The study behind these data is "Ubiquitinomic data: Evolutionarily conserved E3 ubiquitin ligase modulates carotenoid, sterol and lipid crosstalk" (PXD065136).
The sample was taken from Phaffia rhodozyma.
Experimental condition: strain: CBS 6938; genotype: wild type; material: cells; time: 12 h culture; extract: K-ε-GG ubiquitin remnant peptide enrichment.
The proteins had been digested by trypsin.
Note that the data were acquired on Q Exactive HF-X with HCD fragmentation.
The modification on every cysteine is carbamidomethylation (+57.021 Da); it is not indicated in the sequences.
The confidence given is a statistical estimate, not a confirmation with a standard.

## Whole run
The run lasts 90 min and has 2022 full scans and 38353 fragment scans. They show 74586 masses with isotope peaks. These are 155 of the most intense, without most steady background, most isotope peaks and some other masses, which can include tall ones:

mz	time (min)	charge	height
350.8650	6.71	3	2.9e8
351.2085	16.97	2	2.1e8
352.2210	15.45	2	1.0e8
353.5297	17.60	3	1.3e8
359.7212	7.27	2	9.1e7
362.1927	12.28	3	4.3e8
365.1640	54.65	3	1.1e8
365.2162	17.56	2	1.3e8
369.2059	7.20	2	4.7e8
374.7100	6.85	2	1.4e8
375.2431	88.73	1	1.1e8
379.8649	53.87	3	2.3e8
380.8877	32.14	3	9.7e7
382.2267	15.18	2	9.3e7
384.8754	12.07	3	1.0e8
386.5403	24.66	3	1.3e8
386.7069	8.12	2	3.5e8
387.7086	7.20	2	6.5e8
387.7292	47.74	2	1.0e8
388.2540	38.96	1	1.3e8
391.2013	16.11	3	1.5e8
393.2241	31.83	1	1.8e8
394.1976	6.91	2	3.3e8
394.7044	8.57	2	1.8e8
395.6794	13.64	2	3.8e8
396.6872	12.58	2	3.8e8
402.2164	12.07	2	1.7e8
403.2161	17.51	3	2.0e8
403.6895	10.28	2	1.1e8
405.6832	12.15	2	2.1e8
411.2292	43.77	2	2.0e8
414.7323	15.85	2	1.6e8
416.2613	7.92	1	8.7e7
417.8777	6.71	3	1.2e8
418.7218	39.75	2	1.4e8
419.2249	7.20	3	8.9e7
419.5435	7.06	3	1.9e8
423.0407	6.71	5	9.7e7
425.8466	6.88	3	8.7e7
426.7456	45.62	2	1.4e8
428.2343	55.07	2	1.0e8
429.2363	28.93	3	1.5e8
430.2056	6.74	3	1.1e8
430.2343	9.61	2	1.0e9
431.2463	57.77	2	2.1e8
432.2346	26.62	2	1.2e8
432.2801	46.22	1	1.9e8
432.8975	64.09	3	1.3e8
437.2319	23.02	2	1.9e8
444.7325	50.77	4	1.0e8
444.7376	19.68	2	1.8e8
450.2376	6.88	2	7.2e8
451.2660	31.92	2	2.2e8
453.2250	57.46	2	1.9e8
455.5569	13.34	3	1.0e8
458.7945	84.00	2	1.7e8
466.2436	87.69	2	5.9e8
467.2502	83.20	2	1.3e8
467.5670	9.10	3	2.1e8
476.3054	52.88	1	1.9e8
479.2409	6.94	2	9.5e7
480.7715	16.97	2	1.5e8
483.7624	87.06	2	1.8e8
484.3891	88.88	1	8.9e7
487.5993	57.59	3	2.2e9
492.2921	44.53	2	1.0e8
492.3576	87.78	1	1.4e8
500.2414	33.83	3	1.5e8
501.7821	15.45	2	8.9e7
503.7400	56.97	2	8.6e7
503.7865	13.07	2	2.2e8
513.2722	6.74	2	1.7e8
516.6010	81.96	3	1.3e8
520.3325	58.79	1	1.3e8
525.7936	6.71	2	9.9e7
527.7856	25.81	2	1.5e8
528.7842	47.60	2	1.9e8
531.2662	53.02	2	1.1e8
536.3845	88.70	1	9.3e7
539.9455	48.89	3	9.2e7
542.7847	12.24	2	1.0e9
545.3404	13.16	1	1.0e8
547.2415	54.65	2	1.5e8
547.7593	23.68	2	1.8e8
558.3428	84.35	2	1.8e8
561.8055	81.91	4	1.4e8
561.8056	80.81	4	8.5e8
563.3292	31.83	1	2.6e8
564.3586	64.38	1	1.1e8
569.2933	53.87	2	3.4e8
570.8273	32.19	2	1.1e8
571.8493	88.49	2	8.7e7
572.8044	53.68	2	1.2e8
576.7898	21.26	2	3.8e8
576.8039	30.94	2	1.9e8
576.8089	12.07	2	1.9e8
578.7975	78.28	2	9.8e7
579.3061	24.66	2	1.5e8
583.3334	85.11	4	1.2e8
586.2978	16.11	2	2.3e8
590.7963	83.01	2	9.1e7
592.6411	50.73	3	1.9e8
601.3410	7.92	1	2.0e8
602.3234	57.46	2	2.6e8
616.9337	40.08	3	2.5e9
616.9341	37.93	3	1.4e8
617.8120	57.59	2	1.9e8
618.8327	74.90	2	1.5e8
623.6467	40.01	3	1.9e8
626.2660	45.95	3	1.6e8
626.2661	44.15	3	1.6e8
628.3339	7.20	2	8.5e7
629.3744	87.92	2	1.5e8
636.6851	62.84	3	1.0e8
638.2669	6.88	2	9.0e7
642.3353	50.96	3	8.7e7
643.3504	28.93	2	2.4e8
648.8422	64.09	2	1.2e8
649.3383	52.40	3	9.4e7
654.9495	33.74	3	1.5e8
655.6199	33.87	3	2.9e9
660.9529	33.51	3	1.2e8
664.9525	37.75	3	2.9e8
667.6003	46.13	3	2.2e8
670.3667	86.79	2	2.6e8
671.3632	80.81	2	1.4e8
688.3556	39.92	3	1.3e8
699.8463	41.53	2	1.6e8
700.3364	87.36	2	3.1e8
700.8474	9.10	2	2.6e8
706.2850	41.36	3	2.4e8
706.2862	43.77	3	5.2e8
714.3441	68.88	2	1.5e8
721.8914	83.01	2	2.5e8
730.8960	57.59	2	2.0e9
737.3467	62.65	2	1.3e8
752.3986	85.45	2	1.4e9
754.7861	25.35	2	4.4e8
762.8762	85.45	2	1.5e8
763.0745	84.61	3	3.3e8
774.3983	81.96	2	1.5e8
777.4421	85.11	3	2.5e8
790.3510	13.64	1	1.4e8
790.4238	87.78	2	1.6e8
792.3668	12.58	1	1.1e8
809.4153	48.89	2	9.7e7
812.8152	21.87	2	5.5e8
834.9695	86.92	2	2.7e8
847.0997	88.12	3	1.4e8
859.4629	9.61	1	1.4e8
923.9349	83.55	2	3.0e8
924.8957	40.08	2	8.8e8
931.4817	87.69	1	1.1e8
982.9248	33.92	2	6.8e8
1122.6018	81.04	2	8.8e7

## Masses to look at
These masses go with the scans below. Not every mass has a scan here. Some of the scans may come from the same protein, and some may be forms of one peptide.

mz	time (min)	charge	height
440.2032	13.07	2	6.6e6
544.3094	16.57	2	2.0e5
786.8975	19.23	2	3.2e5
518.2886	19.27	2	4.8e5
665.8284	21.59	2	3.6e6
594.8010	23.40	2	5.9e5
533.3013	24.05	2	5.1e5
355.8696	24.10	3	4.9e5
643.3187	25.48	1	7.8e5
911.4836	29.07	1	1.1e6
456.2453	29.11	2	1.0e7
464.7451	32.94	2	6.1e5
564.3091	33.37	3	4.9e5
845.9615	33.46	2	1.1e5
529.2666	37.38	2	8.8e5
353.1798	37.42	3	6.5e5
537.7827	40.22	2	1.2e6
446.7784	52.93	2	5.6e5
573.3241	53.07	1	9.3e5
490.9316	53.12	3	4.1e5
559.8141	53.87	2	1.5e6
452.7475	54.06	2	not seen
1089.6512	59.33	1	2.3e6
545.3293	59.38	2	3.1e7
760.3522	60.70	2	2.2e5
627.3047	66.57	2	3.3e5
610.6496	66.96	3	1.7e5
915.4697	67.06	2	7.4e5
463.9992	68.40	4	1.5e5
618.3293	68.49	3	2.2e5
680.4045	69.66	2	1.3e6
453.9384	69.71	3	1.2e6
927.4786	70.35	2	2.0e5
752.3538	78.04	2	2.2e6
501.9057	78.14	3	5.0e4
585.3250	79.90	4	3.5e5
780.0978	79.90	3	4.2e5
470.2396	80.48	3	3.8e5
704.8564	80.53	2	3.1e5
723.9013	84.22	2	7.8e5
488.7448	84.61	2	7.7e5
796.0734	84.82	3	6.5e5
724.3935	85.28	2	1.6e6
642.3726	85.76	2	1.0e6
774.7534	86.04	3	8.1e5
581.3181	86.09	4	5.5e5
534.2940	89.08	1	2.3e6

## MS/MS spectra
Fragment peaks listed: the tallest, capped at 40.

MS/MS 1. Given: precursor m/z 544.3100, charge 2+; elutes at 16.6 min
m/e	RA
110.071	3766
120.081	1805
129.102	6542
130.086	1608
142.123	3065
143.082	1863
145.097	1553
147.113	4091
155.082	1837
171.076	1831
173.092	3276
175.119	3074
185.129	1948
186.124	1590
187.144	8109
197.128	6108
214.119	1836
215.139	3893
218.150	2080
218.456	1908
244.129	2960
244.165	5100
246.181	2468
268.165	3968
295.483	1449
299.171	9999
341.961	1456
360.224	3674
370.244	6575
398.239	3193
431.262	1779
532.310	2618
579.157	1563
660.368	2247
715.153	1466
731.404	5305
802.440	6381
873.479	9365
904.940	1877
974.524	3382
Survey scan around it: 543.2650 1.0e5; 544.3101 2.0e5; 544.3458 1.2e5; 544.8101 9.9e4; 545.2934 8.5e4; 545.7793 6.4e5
Best match: ITAAAQSQVAK - confident, 99%
Matched peaks:
147.113	y1
218.150	y2
532.310	y5
660.368	y6
731.404	y7
802.440	y8
873.479	y9
974.524	y10
215.139	b2
129.102	y1-H2O
130.086	y1-NH3
197.128	b2-H2O
268.165	b3-H2O
187.144	a2
143.082	AA internal
145.097	TA-CO internal
155.082	TA-H2O internal
173.092	TA internal
214.119	AAA internal
244.129	TAA internal
299.171	QVA internal

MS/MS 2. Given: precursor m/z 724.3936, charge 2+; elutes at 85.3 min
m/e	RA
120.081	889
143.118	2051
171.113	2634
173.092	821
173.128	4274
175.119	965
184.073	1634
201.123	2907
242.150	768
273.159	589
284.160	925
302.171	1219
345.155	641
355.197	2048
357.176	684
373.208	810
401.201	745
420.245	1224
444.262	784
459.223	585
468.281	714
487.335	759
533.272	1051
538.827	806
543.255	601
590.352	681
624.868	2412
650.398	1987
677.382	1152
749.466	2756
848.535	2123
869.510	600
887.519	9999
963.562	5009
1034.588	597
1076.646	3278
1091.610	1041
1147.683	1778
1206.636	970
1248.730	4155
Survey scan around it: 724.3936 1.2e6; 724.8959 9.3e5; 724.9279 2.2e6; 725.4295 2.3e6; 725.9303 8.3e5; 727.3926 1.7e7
Best match: GLAN[Deamidated]GFPLSGIATTK - confident, 99%
Matched peaks:
420.245	y4
590.352	y6
677.382	y7
887.519	y9
444.262	y9^2
1034.588	y10
1091.610	y11
1206.636	y12
171.113	b2
242.150	b3
357.176	b4
869.510	y9-H2O
543.255	b6-H2O
143.118	a2
355.197	PLSG internal
468.281	PLSGI internal
120.081	Imm-F

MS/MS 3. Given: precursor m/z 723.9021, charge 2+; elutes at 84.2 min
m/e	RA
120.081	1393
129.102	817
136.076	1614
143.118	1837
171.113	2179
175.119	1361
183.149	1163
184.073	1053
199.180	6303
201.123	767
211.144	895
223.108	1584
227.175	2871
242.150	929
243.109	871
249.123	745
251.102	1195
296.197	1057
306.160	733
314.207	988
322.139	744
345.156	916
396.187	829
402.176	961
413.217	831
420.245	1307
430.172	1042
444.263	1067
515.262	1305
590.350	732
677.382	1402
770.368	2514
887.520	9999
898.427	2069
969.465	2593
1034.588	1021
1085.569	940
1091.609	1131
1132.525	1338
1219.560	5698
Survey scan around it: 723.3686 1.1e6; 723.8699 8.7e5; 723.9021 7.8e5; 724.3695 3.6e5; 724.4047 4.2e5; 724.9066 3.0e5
Relative to scan 2, the neutral mass is about 0.98 Da lighter. The peaks in common include that scan's b3, y4, y6, y7, y9, y9^2, y10 and y11.
Best match: GLANGFPLSGIATTK - confident, 99%
Matched peaks:
420.245	y4
590.350	y6
677.382	y7
887.520	y9
444.263	y9^2
1034.588	y10
1091.609	y11
171.113	b2
242.150	b3
413.217	b5
129.102	y1-H2O
396.187	b5-NH3
143.118	a2
243.109	ANG internal
120.081	Imm-F
Apparently also in the isolation window: IISYAQGYMLMR, charge 2, m/z 723.37; its peaks: y1 175.119, b2 227.175, y2 306.160, b3 314.207, y6 770.368, y7 898.427, y8 969.465, y9 1132.525, y10 1219.560

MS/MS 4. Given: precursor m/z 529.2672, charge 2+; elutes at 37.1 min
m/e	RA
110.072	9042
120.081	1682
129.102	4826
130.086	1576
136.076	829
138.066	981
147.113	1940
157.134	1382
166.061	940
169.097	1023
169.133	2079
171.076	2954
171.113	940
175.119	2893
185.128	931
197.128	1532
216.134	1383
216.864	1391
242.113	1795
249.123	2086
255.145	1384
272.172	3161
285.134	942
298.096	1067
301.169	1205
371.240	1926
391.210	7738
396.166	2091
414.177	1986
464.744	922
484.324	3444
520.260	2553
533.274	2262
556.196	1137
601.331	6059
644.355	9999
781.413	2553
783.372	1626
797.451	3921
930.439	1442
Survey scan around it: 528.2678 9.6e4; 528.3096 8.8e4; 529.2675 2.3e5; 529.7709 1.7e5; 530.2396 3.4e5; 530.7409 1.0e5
Best match: EFHCIVPR - confident, 99%
Matched peaks:
175.119	y1
272.172	y2
371.240	y3
484.324	y4
644.355	y5
781.413	y6
391.210	y6^2
464.744	y7^2
414.177	b3
255.145	y2-NH3
396.166	b3-H2O
556.196	b4-H2O
249.123	a2
520.260	parent-H2O^2
169.133	VP-CO internal
197.128	VP internal
285.134	FH internal
298.096	HC internal
110.072	Imm-H
120.081	Imm-F

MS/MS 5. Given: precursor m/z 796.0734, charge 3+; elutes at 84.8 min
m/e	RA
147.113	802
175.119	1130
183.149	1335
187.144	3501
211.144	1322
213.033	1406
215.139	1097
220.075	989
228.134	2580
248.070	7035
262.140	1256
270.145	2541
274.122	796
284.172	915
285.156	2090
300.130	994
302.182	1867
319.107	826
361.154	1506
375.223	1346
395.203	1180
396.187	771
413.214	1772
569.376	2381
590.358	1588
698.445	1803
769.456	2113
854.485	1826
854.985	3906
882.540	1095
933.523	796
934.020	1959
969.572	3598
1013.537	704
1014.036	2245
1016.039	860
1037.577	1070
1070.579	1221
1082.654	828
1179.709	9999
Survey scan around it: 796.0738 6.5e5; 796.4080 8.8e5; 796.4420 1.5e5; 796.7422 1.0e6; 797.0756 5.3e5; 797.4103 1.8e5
Best match: SCLCGTPLFAK[GG]HAMPLLLDK - probable, 90%
Matched peaks:
147.113	y1
262.140	y2
375.223	y3
698.445	y6
1037.577	y9
854.485	y14^2
933.523	y16^2
1013.537	y17^2
248.070	b2
361.154	b3
220.075	a2
319.107	CGT internal

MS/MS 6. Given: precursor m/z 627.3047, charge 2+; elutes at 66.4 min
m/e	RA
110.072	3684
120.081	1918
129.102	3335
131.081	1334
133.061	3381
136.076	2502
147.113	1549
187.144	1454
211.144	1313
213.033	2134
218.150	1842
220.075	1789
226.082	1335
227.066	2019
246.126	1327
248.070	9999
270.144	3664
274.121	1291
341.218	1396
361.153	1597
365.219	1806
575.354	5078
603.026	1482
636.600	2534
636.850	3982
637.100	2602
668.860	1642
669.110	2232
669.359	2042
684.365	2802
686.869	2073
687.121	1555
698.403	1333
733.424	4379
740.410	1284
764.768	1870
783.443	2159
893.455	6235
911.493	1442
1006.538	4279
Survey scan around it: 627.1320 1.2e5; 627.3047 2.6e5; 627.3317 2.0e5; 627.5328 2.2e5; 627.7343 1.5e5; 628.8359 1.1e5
Against scan 5, the neutral mass is about 1132.60 Da lighter. The peaks in common include scan 5's b2, b3 and y1.
Best match: SCLCGTPLFAK - confident, 99%
Matched peaks:
147.113	y1
218.150	y2
365.219	y3
575.354	y5
733.424	y7
893.455	y8
1006.538	y9
248.070	b2
361.153	b3
129.102	y1-H2O
220.075	a2
120.081	Imm-F

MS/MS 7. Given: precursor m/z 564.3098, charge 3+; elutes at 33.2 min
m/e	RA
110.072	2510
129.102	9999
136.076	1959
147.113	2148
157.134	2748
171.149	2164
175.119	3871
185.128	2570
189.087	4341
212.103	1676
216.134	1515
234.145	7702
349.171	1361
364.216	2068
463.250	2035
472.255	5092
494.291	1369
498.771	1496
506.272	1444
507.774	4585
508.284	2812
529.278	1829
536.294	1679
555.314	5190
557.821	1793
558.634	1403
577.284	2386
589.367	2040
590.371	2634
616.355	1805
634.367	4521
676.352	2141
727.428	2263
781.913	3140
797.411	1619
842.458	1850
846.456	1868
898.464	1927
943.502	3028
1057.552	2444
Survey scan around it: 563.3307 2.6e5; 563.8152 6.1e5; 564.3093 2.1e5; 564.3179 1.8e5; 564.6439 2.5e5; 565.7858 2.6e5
Best match: KGPITHPNGLVVEDSK - confident, 99%
Matched peaks:
147.113	y1
234.145	y2
349.171	y3
577.284	y5
676.352	y6
846.456	y8
1057.552	y10
529.278	y10^2
781.913	y15^2
634.367	b6
508.284	b10^2
557.821	b11^2
129.102	y1-H2O
216.134	y2-H2O
616.355	b6-H2O
558.634	parent-NH3^3
110.072	Imm-H

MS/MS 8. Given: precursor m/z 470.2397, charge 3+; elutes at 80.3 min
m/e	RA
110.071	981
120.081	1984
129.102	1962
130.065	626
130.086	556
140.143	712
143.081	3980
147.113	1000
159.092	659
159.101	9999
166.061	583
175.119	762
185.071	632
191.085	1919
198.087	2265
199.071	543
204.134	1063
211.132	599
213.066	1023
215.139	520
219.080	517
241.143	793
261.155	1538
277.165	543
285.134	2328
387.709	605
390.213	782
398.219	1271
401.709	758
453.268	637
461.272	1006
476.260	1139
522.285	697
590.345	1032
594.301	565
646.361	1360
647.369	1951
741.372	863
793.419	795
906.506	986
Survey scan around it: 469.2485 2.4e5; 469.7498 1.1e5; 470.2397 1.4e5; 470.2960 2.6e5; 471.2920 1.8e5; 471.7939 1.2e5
Best match: SMFHLFGQSINK - confident, 99%
Matched peaks:
147.113	y1
261.155	y2
461.272	y4
793.419	y7
906.506	y8
522.285	y9^2
219.080	b2
129.102	y1-H2O
130.086	y1-NH3
191.085	a2
398.219	FHL internal
110.071	Imm-H
120.081	Imm-F

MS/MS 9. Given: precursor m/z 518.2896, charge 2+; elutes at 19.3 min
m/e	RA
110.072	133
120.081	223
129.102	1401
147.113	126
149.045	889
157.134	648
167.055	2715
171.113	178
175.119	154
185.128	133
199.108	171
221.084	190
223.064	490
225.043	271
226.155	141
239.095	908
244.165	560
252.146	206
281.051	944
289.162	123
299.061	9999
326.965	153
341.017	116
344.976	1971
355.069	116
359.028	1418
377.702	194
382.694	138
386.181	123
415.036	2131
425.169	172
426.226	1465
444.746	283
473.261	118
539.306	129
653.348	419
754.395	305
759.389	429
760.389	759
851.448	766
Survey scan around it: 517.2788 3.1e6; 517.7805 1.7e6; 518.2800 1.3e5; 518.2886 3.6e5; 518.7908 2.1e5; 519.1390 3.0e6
Best match: AIPTNIHNR - probable, 90%
Matched peaks:
175.119	y1
289.162	y2
539.306	y4
653.348	y5
754.395	y6
377.702	y6^2
851.448	y7
185.128	b2
157.134	a2
110.072	Imm-H

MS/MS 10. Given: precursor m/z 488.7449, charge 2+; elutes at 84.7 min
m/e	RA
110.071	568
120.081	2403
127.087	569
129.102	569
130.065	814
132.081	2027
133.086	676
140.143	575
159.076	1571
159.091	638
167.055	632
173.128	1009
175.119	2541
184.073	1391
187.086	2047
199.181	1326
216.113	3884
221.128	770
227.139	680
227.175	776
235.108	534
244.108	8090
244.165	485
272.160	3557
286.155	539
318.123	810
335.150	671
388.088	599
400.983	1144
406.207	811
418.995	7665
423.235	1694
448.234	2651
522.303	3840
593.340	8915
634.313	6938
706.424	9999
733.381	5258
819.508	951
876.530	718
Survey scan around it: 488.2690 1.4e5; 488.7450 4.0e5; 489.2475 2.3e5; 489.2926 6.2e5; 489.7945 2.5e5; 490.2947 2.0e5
Best match: GWVWLCR - confident, 99%
Matched peaks:
175.119	y1
335.150	y2
448.234	y3
634.313	y4
733.381	y5
244.108	b2
318.123	y2-NH3
216.113	a2
159.091	Imm-W
Apparently also in the isolation window: TGILAVFTR, charge 2, m/z 489.29; its peaks: b2 159.076, b3 272.160, y3 423.235, y4 522.303, y5 593.340, y6 706.424, y7 819.508, y8 876.530

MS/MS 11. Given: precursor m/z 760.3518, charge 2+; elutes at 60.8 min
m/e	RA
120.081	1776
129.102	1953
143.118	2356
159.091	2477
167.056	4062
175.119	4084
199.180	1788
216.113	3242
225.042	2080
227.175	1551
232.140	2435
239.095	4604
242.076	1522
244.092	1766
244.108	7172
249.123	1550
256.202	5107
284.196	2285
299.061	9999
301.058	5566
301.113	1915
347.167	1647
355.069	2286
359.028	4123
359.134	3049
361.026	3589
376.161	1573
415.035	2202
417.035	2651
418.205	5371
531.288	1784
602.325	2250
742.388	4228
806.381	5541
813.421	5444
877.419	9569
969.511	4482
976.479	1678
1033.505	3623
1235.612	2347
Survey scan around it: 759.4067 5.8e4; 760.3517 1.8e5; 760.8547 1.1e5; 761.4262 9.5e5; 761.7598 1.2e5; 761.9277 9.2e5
Best match: GWDQGVAGM[Oxidation]AIGGER - confident, 99%
Matched peaks:
175.119	y1
418.205	y4
531.288	y5
602.325	y6
806.381	y8
877.419	y9
976.479	y10
1033.505	y11
244.108	b2
359.134	b3
813.421	y9-CH4SO
969.511	y11-CH4SO
216.113	a2
244.092	GGE internal
301.113	DQG internal
159.091	Imm-W

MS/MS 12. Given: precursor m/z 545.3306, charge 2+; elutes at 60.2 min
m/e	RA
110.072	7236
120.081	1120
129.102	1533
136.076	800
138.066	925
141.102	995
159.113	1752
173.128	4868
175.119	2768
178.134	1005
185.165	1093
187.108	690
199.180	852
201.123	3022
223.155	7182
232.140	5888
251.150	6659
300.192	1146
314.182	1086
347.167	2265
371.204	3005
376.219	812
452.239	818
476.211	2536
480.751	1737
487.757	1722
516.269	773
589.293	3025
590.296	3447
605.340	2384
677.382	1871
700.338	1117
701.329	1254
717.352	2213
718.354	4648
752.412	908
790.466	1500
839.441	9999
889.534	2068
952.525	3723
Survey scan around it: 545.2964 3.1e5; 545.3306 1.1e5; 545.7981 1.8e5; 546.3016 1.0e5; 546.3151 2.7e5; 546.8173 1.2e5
Best match: TVVLTSLTAGK - probable, 90%
Matched peaks:
376.219	y4
677.382	y7
790.466	y8
889.534	y9
201.123	b2
300.192	b3
129.102	y1-H2O
187.108	y2-NH3
173.128	a2
Apparently also in the isolation window: HLSFPAYVR, charge 2, m/z 545.30; its peaks: y1 175.119, b2 251.150, y5 605.340, y6 752.412, y7 839.441, y8 952.525

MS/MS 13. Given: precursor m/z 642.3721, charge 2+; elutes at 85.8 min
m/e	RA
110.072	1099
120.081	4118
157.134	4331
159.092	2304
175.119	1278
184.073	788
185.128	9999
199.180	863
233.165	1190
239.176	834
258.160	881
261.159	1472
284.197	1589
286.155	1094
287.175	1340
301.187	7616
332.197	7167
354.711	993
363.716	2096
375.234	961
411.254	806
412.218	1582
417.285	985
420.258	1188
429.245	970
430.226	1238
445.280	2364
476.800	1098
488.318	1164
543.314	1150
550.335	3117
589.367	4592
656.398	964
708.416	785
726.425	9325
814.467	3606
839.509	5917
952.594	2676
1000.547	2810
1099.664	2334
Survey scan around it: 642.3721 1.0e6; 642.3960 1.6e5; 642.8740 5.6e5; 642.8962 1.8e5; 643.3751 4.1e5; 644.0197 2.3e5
Best match: IAVWSAIIEPGK - confident, 99%
Matched peaks:
301.187	y3
430.226	y4
543.314	y5
656.398	y6
814.467	y8
1000.547	y9
185.128	b2
284.197	b3
412.218	y4-H2O
157.134	a2
159.092	Imm-W

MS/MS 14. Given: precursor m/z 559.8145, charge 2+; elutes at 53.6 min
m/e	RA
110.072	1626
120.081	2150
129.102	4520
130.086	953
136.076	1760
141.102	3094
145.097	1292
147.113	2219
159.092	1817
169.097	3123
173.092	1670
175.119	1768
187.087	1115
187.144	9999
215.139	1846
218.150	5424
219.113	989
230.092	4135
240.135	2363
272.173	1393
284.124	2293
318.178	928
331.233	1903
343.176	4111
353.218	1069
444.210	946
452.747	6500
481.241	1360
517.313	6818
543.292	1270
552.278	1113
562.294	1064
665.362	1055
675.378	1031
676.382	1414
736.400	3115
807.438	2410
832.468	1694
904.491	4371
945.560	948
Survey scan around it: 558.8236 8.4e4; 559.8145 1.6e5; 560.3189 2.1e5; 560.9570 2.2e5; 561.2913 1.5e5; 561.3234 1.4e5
Best match: TIPAALAYGNK - confident, 99%
Matched peaks:
147.113	y1
318.178	y3
481.241	y4
552.278	y5
665.362	y6
736.400	y7
807.438	y8
904.491	y9
452.747	y9^2
215.139	b2
129.102	y1-H2O
130.086	y1-NH3
187.144	a2
240.135	PAA internal
353.218	IPAA internal
136.076	Imm-Y

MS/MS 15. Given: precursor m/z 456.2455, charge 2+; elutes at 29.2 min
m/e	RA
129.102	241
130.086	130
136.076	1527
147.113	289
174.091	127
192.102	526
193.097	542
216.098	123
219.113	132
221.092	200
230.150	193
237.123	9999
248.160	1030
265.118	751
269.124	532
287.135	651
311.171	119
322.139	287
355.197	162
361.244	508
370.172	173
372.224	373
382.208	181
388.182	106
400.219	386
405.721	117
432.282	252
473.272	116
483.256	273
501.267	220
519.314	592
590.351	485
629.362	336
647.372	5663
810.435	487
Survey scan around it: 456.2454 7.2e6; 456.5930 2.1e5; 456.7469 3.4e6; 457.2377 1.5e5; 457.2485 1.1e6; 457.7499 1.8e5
Best match: TYGASALTK - confident, 99%
Matched peaks:
147.113	y1
248.160	y2
361.244	y3
432.282	y4
519.314	y5
590.351	y6
647.372	y7
810.435	y8
405.721	y8^2
265.118	b2
322.139	b3
129.102	y1-H2O
130.086	y1-NH3
230.150	y2-H2O
629.362	y7-H2O
237.123	a2
193.097	YG-CO internal
216.098	GAS internal
221.092	YG internal
287.135	GASA internal
136.076	Imm-Y

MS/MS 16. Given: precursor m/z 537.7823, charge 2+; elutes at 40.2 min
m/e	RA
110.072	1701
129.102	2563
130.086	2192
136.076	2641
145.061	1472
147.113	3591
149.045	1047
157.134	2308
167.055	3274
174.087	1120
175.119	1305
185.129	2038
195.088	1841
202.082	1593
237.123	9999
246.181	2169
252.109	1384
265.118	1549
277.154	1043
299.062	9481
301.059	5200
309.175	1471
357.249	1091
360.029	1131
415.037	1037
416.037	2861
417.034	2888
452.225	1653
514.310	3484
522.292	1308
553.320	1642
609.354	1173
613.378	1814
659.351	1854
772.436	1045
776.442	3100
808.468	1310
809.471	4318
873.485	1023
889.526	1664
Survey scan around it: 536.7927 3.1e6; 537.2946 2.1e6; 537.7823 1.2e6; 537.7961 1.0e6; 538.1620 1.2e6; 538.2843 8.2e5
Best match: NSTLHFEVK - confident, 99%
Matched peaks:
147.113	y1
246.181	y2
522.292	y4
659.351	y5
772.436	y6
873.485	y7
202.082	b2
129.102	y1-H2O
130.086	y1-NH3
174.087	a2
110.072	Imm-H

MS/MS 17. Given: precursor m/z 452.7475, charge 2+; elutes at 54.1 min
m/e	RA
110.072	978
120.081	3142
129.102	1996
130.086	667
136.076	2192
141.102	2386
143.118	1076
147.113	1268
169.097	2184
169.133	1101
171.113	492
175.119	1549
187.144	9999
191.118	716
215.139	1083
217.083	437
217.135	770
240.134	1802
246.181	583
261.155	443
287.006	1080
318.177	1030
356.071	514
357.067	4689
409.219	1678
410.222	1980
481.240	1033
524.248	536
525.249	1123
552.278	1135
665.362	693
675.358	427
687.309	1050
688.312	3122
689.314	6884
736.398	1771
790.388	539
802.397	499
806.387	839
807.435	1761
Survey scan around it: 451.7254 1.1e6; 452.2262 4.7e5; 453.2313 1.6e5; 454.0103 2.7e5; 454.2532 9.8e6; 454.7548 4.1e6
Compared with scan 14, this peptide measures about 214.13 Da lighter. Recurring here: scan 14's y1, y3, y4, y5, y6, y7 and y8.
Best match: PAALAYGNK - confident, 99%
Matched peaks:
147.113	y1
261.155	y2
318.177	y3
481.240	y4
552.278	y5
665.362	y6
736.398	y7
807.435	y8
169.097	b2
240.134	b3
129.102	y1-H2O
130.086	y1-NH3
141.102	a2
136.076	Imm-Y

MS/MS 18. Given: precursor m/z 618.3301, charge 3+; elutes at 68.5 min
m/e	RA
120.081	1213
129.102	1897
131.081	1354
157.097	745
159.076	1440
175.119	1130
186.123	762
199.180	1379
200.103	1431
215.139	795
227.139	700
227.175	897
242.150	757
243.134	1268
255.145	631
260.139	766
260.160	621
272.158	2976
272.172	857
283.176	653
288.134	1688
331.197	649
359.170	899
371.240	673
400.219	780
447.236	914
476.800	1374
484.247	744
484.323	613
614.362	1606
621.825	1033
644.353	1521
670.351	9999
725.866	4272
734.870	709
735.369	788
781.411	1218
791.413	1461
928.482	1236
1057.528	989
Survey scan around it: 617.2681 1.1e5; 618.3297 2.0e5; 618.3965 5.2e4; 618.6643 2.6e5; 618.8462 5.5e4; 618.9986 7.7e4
Against scan 4, the neutral mass is about 795.45 Da heavier. Shared peaks include that scan's y1, y2, y3, y4, y5 and y6.
Best match: SAIIEPGKEFHCIVPR - confident, 99%
Matched peaks:
175.119	y1
272.172	y2
371.240	y3
186.123	y3^2
484.323	y4
644.353	y5
781.411	y6
928.482	y7
1057.528	y8
621.825	y10^2
670.351	y11^2
734.870	y12^2
159.076	b2
272.158	b3
791.413	b14^2
255.145	y2-NH3
725.866	y12-H2O^2
131.081	a2
199.180	II-CO internal
215.139	IE-CO internal
227.175	II internal
243.134	IE internal
283.176	PGK internal
120.081	Imm-F
735.369	y12^2 iso1

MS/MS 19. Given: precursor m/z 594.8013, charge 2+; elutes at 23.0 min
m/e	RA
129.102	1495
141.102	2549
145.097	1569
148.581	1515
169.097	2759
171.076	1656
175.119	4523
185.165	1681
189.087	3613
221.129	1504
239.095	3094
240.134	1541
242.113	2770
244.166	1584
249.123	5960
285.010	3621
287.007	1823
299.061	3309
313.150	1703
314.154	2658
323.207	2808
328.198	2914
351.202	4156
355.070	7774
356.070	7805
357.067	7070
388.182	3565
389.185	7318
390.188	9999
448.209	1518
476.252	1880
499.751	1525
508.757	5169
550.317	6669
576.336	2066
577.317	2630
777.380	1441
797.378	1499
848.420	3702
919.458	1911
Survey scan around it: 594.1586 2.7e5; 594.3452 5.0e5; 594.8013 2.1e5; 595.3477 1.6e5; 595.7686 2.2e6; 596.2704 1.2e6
Best match: TAPAATEAPMTK - probable, 90%
Matched peaks:
476.252	y4
777.380	y7
848.420	y8
919.458	y9
508.757	y10^2
129.102	y1-H2O
499.751	y10-H2O^2
145.097	a2

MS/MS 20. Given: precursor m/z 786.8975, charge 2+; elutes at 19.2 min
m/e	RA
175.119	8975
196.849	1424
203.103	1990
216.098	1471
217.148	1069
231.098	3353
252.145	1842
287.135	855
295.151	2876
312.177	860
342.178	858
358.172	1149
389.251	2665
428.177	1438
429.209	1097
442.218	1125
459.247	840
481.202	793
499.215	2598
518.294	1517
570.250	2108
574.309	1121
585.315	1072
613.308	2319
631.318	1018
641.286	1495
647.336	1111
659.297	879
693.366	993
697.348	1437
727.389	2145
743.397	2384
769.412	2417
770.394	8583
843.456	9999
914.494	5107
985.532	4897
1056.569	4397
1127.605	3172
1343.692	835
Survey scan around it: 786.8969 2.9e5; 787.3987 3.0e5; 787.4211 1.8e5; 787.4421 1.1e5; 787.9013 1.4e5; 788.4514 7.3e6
Best match: TESGAAAAAPVEEK[GG]K - probable, 90%; alternatively TESGAAAAAPVEEKK[GG] - unlikely, 5%
Matched peaks (top candidate):
389.251	y2
518.294	y3
647.336	y4
843.456	y6
914.494	y7
985.532	y8
1056.569	y9
1127.605	y10
231.098	b2
659.297	b8
428.177	b5-H2O
499.215	b6-H2O
570.250	b7-H2O
641.286	b8-H2O
203.103	a2
216.098	SGA internal
287.135	SGAA internal
697.348	PVEEK[GG] internal

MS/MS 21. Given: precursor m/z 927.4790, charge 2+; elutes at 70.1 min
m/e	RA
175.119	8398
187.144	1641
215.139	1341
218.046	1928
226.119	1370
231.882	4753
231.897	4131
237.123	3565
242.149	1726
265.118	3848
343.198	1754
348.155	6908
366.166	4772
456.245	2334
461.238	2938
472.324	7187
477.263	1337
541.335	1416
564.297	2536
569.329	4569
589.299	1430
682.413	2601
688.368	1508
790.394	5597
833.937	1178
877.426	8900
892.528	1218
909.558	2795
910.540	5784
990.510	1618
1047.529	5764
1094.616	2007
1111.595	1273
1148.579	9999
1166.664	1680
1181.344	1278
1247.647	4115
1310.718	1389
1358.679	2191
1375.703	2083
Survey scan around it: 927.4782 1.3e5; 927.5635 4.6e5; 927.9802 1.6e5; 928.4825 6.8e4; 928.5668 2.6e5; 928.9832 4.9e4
Best match: no peptide assigned

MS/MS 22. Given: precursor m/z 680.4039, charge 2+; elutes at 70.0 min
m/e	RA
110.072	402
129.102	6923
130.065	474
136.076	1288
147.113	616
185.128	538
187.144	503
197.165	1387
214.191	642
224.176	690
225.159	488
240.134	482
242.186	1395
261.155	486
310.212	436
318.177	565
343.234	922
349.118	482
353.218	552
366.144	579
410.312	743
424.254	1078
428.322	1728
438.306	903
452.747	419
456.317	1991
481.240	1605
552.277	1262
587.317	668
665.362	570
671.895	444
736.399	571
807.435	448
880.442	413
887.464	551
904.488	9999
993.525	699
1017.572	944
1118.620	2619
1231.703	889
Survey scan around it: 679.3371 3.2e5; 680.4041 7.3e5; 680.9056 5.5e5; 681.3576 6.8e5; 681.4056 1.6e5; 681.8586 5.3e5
Relative to scan 14, the neutral mass is about 241.18 Da heavier. Shared peaks include that scan's y3, y4, y5, y6, y7, y8, y9 and y9^2. Moved by the same mass: scan 14's b2 to 456.317 (b4 here).
Best match: KLTIPAALAYGNK - confident, 99%
Matched peaks:
147.113	y1
261.155	y2
318.177	y3
481.240	y4
552.277	y5
665.362	y6
736.399	y7
807.435	y8
904.488	y9
452.747	y9^2
1017.572	y10
1118.620	y11
1231.703	y12
242.186	b2
343.234	b3
456.317	b4
129.102	y1-H2O
887.464	y9-NH3
224.176	b2-H2O
225.159	b2-NH3
438.306	b4-H2O
214.191	a2
428.322	a4
671.895	parent-NH3^2
185.128	AL internal
240.134	PAA internal
353.218	IPAA internal
424.254	PAALA internal
587.317	PAALAY internal
136.076	Imm-Y

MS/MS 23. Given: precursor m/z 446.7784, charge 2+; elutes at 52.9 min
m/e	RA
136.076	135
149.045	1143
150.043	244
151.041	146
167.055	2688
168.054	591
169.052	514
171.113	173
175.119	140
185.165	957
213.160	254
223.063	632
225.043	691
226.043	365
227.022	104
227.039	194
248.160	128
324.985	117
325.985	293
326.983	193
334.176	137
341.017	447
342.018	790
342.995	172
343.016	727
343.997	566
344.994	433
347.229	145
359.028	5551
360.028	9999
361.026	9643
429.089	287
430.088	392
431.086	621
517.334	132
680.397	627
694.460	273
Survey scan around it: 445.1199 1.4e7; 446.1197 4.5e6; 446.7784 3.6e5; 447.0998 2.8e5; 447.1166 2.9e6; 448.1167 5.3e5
Best match: LVYGIVTK - probable, 90%
Matched peaks:
248.160	y2
347.229	y3
517.334	y5
680.397	y6
213.160	b2
185.165	a2
136.076	Imm-Y

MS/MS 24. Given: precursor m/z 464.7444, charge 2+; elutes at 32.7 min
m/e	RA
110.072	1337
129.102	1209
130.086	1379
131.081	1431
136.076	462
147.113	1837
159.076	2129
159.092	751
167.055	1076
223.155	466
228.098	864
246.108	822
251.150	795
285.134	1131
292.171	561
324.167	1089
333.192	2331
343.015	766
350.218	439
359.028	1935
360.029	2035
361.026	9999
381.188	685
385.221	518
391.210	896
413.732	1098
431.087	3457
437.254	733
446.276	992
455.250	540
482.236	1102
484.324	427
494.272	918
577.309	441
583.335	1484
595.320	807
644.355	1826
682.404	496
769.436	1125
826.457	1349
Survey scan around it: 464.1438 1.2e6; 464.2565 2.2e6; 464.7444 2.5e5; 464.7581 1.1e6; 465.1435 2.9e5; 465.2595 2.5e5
Against scan 4, the neutral mass is about 129.05 Da lighter. Shared peaks include that scan's y4, y5 and y6^2. Moved by the same mass: scan 4's b3 to 285.134 (b2 here).
Best match: FHCIVPR - likely, 65%; alternatively something unlisted - unlikely, 35%
Matched peaks:
484.324	y4
644.355	y5
391.210	y6^2
285.134	b2
110.072	Imm-H

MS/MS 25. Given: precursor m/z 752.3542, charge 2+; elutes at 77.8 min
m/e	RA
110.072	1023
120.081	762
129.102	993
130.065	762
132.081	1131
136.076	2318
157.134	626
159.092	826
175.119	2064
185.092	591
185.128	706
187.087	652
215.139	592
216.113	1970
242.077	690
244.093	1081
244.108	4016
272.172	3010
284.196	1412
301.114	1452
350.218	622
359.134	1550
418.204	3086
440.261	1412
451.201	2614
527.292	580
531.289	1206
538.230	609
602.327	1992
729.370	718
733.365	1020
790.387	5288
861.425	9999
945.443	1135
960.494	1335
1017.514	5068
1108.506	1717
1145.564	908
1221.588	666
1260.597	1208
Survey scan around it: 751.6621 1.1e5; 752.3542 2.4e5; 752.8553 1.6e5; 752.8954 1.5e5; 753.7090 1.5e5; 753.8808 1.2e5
Relative to scan 11, the neutral mass is about 16.00 Da lighter. Recurring here: scan 11's b2, b3, y1, y4, y5 and y6. Moved by the same mass: that scan's y8 to 790.387, y9 to 861.425, y10 to 960.494, y11 to 1017.514.
Best match: GWDQGVAGMAIGGER - confident, 99%
Matched peaks:
175.119	y1
418.204	y4
531.289	y5
602.327	y6
733.365	y7
790.387	y8
861.425	y9
960.494	y10
1017.514	y11
1145.564	y12
1260.597	y13
244.108	b2
359.134	b3
216.113	a2
157.134	AI-CO internal
185.128	AI internal
244.093	DQ internal
301.114	DQG internal
159.092	Imm-W
Apparently also in the isolation window: GIIIYSEAMSPPAR, charge 2, m/z 752.89; its peaks: b3 284.196, y4 440.261, y5 527.292, y7 729.370, y9 945.443, y10 1108.506, y11 1221.588

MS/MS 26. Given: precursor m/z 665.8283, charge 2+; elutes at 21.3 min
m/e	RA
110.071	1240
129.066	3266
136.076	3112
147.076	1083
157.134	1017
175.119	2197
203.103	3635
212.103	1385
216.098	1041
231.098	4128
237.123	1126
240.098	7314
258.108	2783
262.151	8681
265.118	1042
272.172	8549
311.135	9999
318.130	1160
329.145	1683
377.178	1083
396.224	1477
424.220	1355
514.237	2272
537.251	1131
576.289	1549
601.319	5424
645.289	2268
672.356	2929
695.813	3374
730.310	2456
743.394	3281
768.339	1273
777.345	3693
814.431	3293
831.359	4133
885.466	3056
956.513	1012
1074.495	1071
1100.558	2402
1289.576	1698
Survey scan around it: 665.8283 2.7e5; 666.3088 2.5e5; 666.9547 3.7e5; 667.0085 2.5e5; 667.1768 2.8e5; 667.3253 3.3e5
Against scan 20, the neutral mass is about 242.14 Da lighter. Recurring here: scan 20's b2. Shifted by that mass: that scan's y6 to 601.319 (y5 here), y7 to 672.356 (y6 here), y8 to 743.394 (y7 here), y9 to 814.431 (y8 here), y10 to 885.466 (y9 here).
Best match: TESGAAAAAPVEEK - confident, 99%
Matched peaks:
601.319	y5
672.356	y6
743.394	y7
814.431	y8
885.466	y9
956.513	y10
1100.558	y12
231.098	b2
318.130	b3
203.103	a2
216.098	SGA internal

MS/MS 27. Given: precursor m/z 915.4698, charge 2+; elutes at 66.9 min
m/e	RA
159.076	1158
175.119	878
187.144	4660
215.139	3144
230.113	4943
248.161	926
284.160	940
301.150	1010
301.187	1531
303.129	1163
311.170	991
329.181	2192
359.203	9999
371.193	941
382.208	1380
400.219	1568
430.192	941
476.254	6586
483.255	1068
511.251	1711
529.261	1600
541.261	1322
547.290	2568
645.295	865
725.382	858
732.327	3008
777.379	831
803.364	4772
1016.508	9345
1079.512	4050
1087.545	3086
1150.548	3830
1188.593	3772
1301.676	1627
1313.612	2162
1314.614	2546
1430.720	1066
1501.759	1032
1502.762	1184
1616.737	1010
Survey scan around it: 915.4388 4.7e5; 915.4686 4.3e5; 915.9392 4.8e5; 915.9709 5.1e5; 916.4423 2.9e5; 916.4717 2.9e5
Best match: SAAVAELTAPAATEAPMTK - confident, 99%
Matched peaks:
248.161	y2
476.254	y4
547.290	y5
777.379	y7
1016.508	y10
1087.545	y11
1188.593	y12
1301.676	y13
1430.720	y14
1501.759	y15
159.076	b2
230.113	b3
329.181	b4
400.219	b5
529.261	b6
311.170	b4-H2O
382.208	b5-H2O
511.251	b6-H2O
725.382	b8-H2O
301.187	a4
371.193	AVAE internal
541.261	PAATEA internal
1502.762	y15 iso1
Apparently also in the isolation window: TLSSQYAYLASNGDPSR, charge 2, m/z 915.44; its peaks: y1 175.119, b2 215.139, y3 359.203, y6 645.295, y7 732.327, y8 803.364, y10 1079.512, y11 1150.548, y12 1313.612

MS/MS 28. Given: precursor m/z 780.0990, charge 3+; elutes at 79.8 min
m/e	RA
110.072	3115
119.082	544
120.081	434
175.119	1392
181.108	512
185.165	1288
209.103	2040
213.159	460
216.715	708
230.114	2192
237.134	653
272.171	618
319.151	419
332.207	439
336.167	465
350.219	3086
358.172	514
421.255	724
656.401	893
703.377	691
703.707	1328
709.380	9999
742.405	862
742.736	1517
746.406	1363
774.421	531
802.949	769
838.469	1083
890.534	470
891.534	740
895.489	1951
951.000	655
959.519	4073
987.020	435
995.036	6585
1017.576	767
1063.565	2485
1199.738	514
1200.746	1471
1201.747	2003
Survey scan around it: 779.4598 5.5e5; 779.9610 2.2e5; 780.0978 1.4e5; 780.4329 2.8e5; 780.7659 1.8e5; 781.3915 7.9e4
Best match: IVHAQNAIGFNRPYIQLVER - probable, 90%
Matched peaks:
175.119	y1
1017.576	y8
746.406	y12^2
802.949	y13^2
838.469	y14^2
895.489	y15^2
959.519	y16^2
995.036	y17^2
1063.565	y18^2
742.405	y19^3
213.159	b2
350.219	b3
421.255	b4
709.380	y11-NH3^2
951.000	y16-NH3^2
332.207	b3-H2O
185.165	a2
774.421	parent-NH3^3
181.108	HA-CO internal
209.103	HA internal
237.134	VH internal
110.072	Imm-H
120.081	Imm-F
742.736	y19^3 iso1

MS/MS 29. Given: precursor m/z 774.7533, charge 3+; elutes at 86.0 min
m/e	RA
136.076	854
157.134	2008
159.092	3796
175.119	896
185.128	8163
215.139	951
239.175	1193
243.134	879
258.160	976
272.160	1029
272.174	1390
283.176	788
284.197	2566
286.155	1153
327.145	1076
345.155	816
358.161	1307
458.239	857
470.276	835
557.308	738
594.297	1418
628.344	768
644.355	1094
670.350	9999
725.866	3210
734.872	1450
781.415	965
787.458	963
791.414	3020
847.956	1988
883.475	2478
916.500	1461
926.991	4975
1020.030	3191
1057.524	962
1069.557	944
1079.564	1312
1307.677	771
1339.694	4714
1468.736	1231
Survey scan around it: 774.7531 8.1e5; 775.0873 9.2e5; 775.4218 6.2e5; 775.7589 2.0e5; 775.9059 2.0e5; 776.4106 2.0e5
Compared with scan 18, the neutral mass is about 469.27 Da heavier. The peaks in common include that scan's y1, y2, y5, y6, y8, y11^2 and y12^2. Shifted by that mass: scan 18's b2 to 628.344 (b6 here).
Best match: IAVWSAIIEPGKEFHCIVPR - confident, 99%
Matched peaks:
175.119	y1
272.174	y2
644.355	y5
781.415	y6
1057.524	y8
1339.694	y11
670.350	y11^2
1468.736	y12
734.872	y12^2
791.414	y13^2
847.956	y14^2
883.475	y15^2
926.991	y16^2
1020.030	y17^2
1069.557	y18^2
185.128	b2
284.197	b3
470.276	b4
557.308	b5
628.344	b6
725.866	y12-H2O^2
157.134	a2
215.139	IE-CO internal
243.134	IE internal
258.160	VW-CO internal
272.160	SAI internal
283.176	PGK internal
286.155	VW internal
327.145	WSA-H2O internal
345.155	WSA internal
458.239	WSAI internal
159.092	Imm-W

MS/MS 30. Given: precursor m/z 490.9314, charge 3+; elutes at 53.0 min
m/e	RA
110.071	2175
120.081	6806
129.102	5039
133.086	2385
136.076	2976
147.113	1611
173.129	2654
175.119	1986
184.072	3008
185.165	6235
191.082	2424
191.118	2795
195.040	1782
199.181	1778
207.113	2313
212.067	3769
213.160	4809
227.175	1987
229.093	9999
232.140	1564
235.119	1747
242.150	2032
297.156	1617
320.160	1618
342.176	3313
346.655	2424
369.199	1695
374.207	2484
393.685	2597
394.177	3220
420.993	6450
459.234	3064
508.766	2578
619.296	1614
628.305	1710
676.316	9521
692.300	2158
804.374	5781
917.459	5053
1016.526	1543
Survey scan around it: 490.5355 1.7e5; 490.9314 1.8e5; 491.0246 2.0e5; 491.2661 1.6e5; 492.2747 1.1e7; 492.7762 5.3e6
Best match: NNIIVLQGSYHGR - confident, 99%
Matched peaks:
175.119	y1
232.140	y2
369.199	y3
619.296	y5
676.316	y6
804.374	y7
917.459	y8
459.234	y8^2
1016.526	y9
508.766	y9^2
229.093	b2
342.176	b3
393.685	y7-H2O^2
394.177	y7-NH3^2
212.067	b2-NH3
185.165	IV-CO internal
199.181	II-CO internal
213.160	IV internal
227.175	II internal
242.150	LQ internal
110.071	Imm-H
136.076	Imm-Y

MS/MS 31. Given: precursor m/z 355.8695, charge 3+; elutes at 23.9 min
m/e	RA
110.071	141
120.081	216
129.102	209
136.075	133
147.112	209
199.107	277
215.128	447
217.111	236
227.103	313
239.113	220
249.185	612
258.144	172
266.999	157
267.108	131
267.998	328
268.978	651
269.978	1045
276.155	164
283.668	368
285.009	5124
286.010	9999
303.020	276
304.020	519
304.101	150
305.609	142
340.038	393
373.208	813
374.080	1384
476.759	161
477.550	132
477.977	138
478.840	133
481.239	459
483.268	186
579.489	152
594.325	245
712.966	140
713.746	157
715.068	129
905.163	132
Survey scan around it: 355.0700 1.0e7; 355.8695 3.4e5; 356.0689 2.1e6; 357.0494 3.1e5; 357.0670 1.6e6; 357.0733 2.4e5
Best match: LTHEIVPEK - probable, 90%
Matched peaks:
147.112	y1
276.155	y2
373.208	y3
476.759	y8^2
481.239	b4
594.325	b5
129.102	y1-H2O
258.144	y2-H2O
110.071	Imm-H

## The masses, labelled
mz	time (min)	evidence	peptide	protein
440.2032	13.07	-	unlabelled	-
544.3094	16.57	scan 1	ITAAAQSQVAK	Acetylornithine aminotransferase (A0A0F7SP53)
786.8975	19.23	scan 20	TESGAAAAAPVEEK[GG]K (site uncertain)	FK506-binding protein (A0A0F7SIZ7)
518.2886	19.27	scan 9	AIPTNIHNR	Acetylornithine aminotransferase (A0A0F7SP53)
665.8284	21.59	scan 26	TESGAAAAAPVEEK	FK506-binding protein (A0A0F7SIZ7)
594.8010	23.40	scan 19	TAPAATEAPMTK	FK506-binding protein (A0A0F7SIZ7)
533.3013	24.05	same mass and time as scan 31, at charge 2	LTHEIVPEK	FK506-binding protein (A0A0F7SIZ7)
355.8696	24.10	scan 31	LTHEIVPEK	FK506-binding protein (A0A0F7SIZ7)
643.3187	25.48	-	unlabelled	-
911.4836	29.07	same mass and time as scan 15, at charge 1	TYGASALTK	Acetylornithine aminotransferase (A0A0F7SP53)
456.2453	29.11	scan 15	TYGASALTK	Acetylornithine aminotransferase (A0A0F7SP53)
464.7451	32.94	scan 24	FHCIVPR (uncertain)	FK506-binding protein (A0A0F7SIZ7), if the peptide is right
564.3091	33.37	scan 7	KGPITHPNGLVVEDSK	FK506-binding protein (A0A0F7SIZ7)
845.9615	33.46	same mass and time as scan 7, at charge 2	KGPITHPNGLVVEDSK	FK506-binding protein (A0A0F7SIZ7)
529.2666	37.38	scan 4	EFHCIVPR	FK506-binding protein (A0A0F7SIZ7)
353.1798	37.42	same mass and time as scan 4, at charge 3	EFHCIVPR	FK506-binding protein (A0A0F7SIZ7)
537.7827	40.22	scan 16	NSTLHFEVK	FK506-binding protein (A0A0F7SIZ7)
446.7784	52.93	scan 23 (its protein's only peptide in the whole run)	LVYGIVTK	CBS domain (A0A0F7SGK8) (rests on one peptide)
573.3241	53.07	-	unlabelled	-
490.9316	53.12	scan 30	NNIIVLQGSYHGR	Acetylornithine aminotransferase (A0A0F7SP53)
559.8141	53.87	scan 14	TIPAALAYGNK	FK506-binding protein (A0A0F7SIZ7)
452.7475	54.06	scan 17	PAALAYGNK	FK506-binding protein (A0A0F7SIZ7)
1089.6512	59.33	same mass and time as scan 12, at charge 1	TVVLTSLTAGK	FK506-binding protein (A0A0F7SIZ7)
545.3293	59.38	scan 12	TVVLTSLTAGK	FK506-binding protein (A0A0F7SIZ7)
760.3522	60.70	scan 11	GWDQGVAGM[Oxidation]AIGGER	FK506-binding protein (A0A0F7SIZ7)
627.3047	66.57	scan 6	SCLCGTPLFAK	MMS19 nucleotide excision repair protein (A0A0F7SHR4)
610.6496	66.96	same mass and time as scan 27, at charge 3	SAAVAELTAPAATEAPMTK	FK506-binding protein (A0A0F7SIZ7)
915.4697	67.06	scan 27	SAAVAELTAPAATEAPMTK	FK506-binding protein (A0A0F7SIZ7)
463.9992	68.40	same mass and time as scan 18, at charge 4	SAIIEPGKEFHCIVPR	FK506-binding protein (A0A0F7SIZ7)
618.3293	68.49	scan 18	SAIIEPGKEFHCIVPR	FK506-binding protein (A0A0F7SIZ7)
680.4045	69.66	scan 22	KLTIPAALAYGNK	FK506-binding protein (A0A0F7SIZ7)
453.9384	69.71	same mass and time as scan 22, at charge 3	KLTIPAALAYGNK	FK506-binding protein (A0A0F7SIZ7)
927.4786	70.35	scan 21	unlabelled	-
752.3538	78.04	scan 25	GWDQGVAGMAIGGER	FK506-binding protein (A0A0F7SIZ7)
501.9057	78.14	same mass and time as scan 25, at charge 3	GWDQGVAGMAIGGER	FK506-binding protein (A0A0F7SIZ7)
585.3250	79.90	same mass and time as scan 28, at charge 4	IVHAQNAIGFNRPYIQLVER	Acetylornithine aminotransferase (A0A0F7SP53)
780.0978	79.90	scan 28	IVHAQNAIGFNRPYIQLVER	Acetylornithine aminotransferase (A0A0F7SP53)
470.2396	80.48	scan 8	SMFHLFGQSINK	MMS19 nucleotide excision repair protein (A0A0F7SHR4)
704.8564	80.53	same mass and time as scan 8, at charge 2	SMFHLFGQSINK	MMS19 nucleotide excision repair protein (A0A0F7SHR4)
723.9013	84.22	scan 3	GLANGFPLSGIATTK	Acetylornithine aminotransferase (A0A0F7SP53)
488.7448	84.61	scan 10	GWVWLCR	MMS19 nucleotide excision repair protein (A0A0F7SHR4)
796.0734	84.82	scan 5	SCLCGTPLFAK[GG]HAMPLLLDK	MMS19 nucleotide excision repair protein (A0A0F7SHR4)
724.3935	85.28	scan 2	GLAN[Deamidated]GFPLSGIATTK	Acetylornithine aminotransferase (A0A0F7SP53)
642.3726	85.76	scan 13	IAVWSAIIEPGK	FK506-binding protein (A0A0F7SIZ7)
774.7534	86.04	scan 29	IAVWSAIIEPGKEFHCIVPR	FK506-binding protein (A0A0F7SIZ7)
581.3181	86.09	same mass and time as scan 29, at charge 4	IAVWSAIIEPGKEFHCIVPR	FK506-binding protein (A0A0F7SIZ7)
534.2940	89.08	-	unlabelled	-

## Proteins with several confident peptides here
- Scans 1, 2, 3, 9, 15, 28 and 30: 6 peptides of Acetylornithine aminotransferase (A0A0F7SP53, Phaffia rhodozyma). These scans cover residues 93-123, 160-181, 309-323 and 419-427 of its 479 residues.
- Scans 4, 7, 11, 12, 13, 14, 16, 17, 18, 19, 20, 22, 25, 26, 27, 29 and 31: 16 peptides of FK506-binding protein (A0A0F7SIZ7, Phaffia rhodozyma). These scans cover residues 6-25, 49-57, 87-97, 187-205, 217-231, 254-269, 317-344 and 352-360 of its 365 residues. Scan 24 may belong here too.
- Scans 5, 6, 8 and 10: 4 peptides of MMS19 nucleotide excision repair protein (A0A0F7SHR4, Phaffia rhodozyma). These scans cover residues 234-253, 757-768 and 805-811 of its 1044 residues.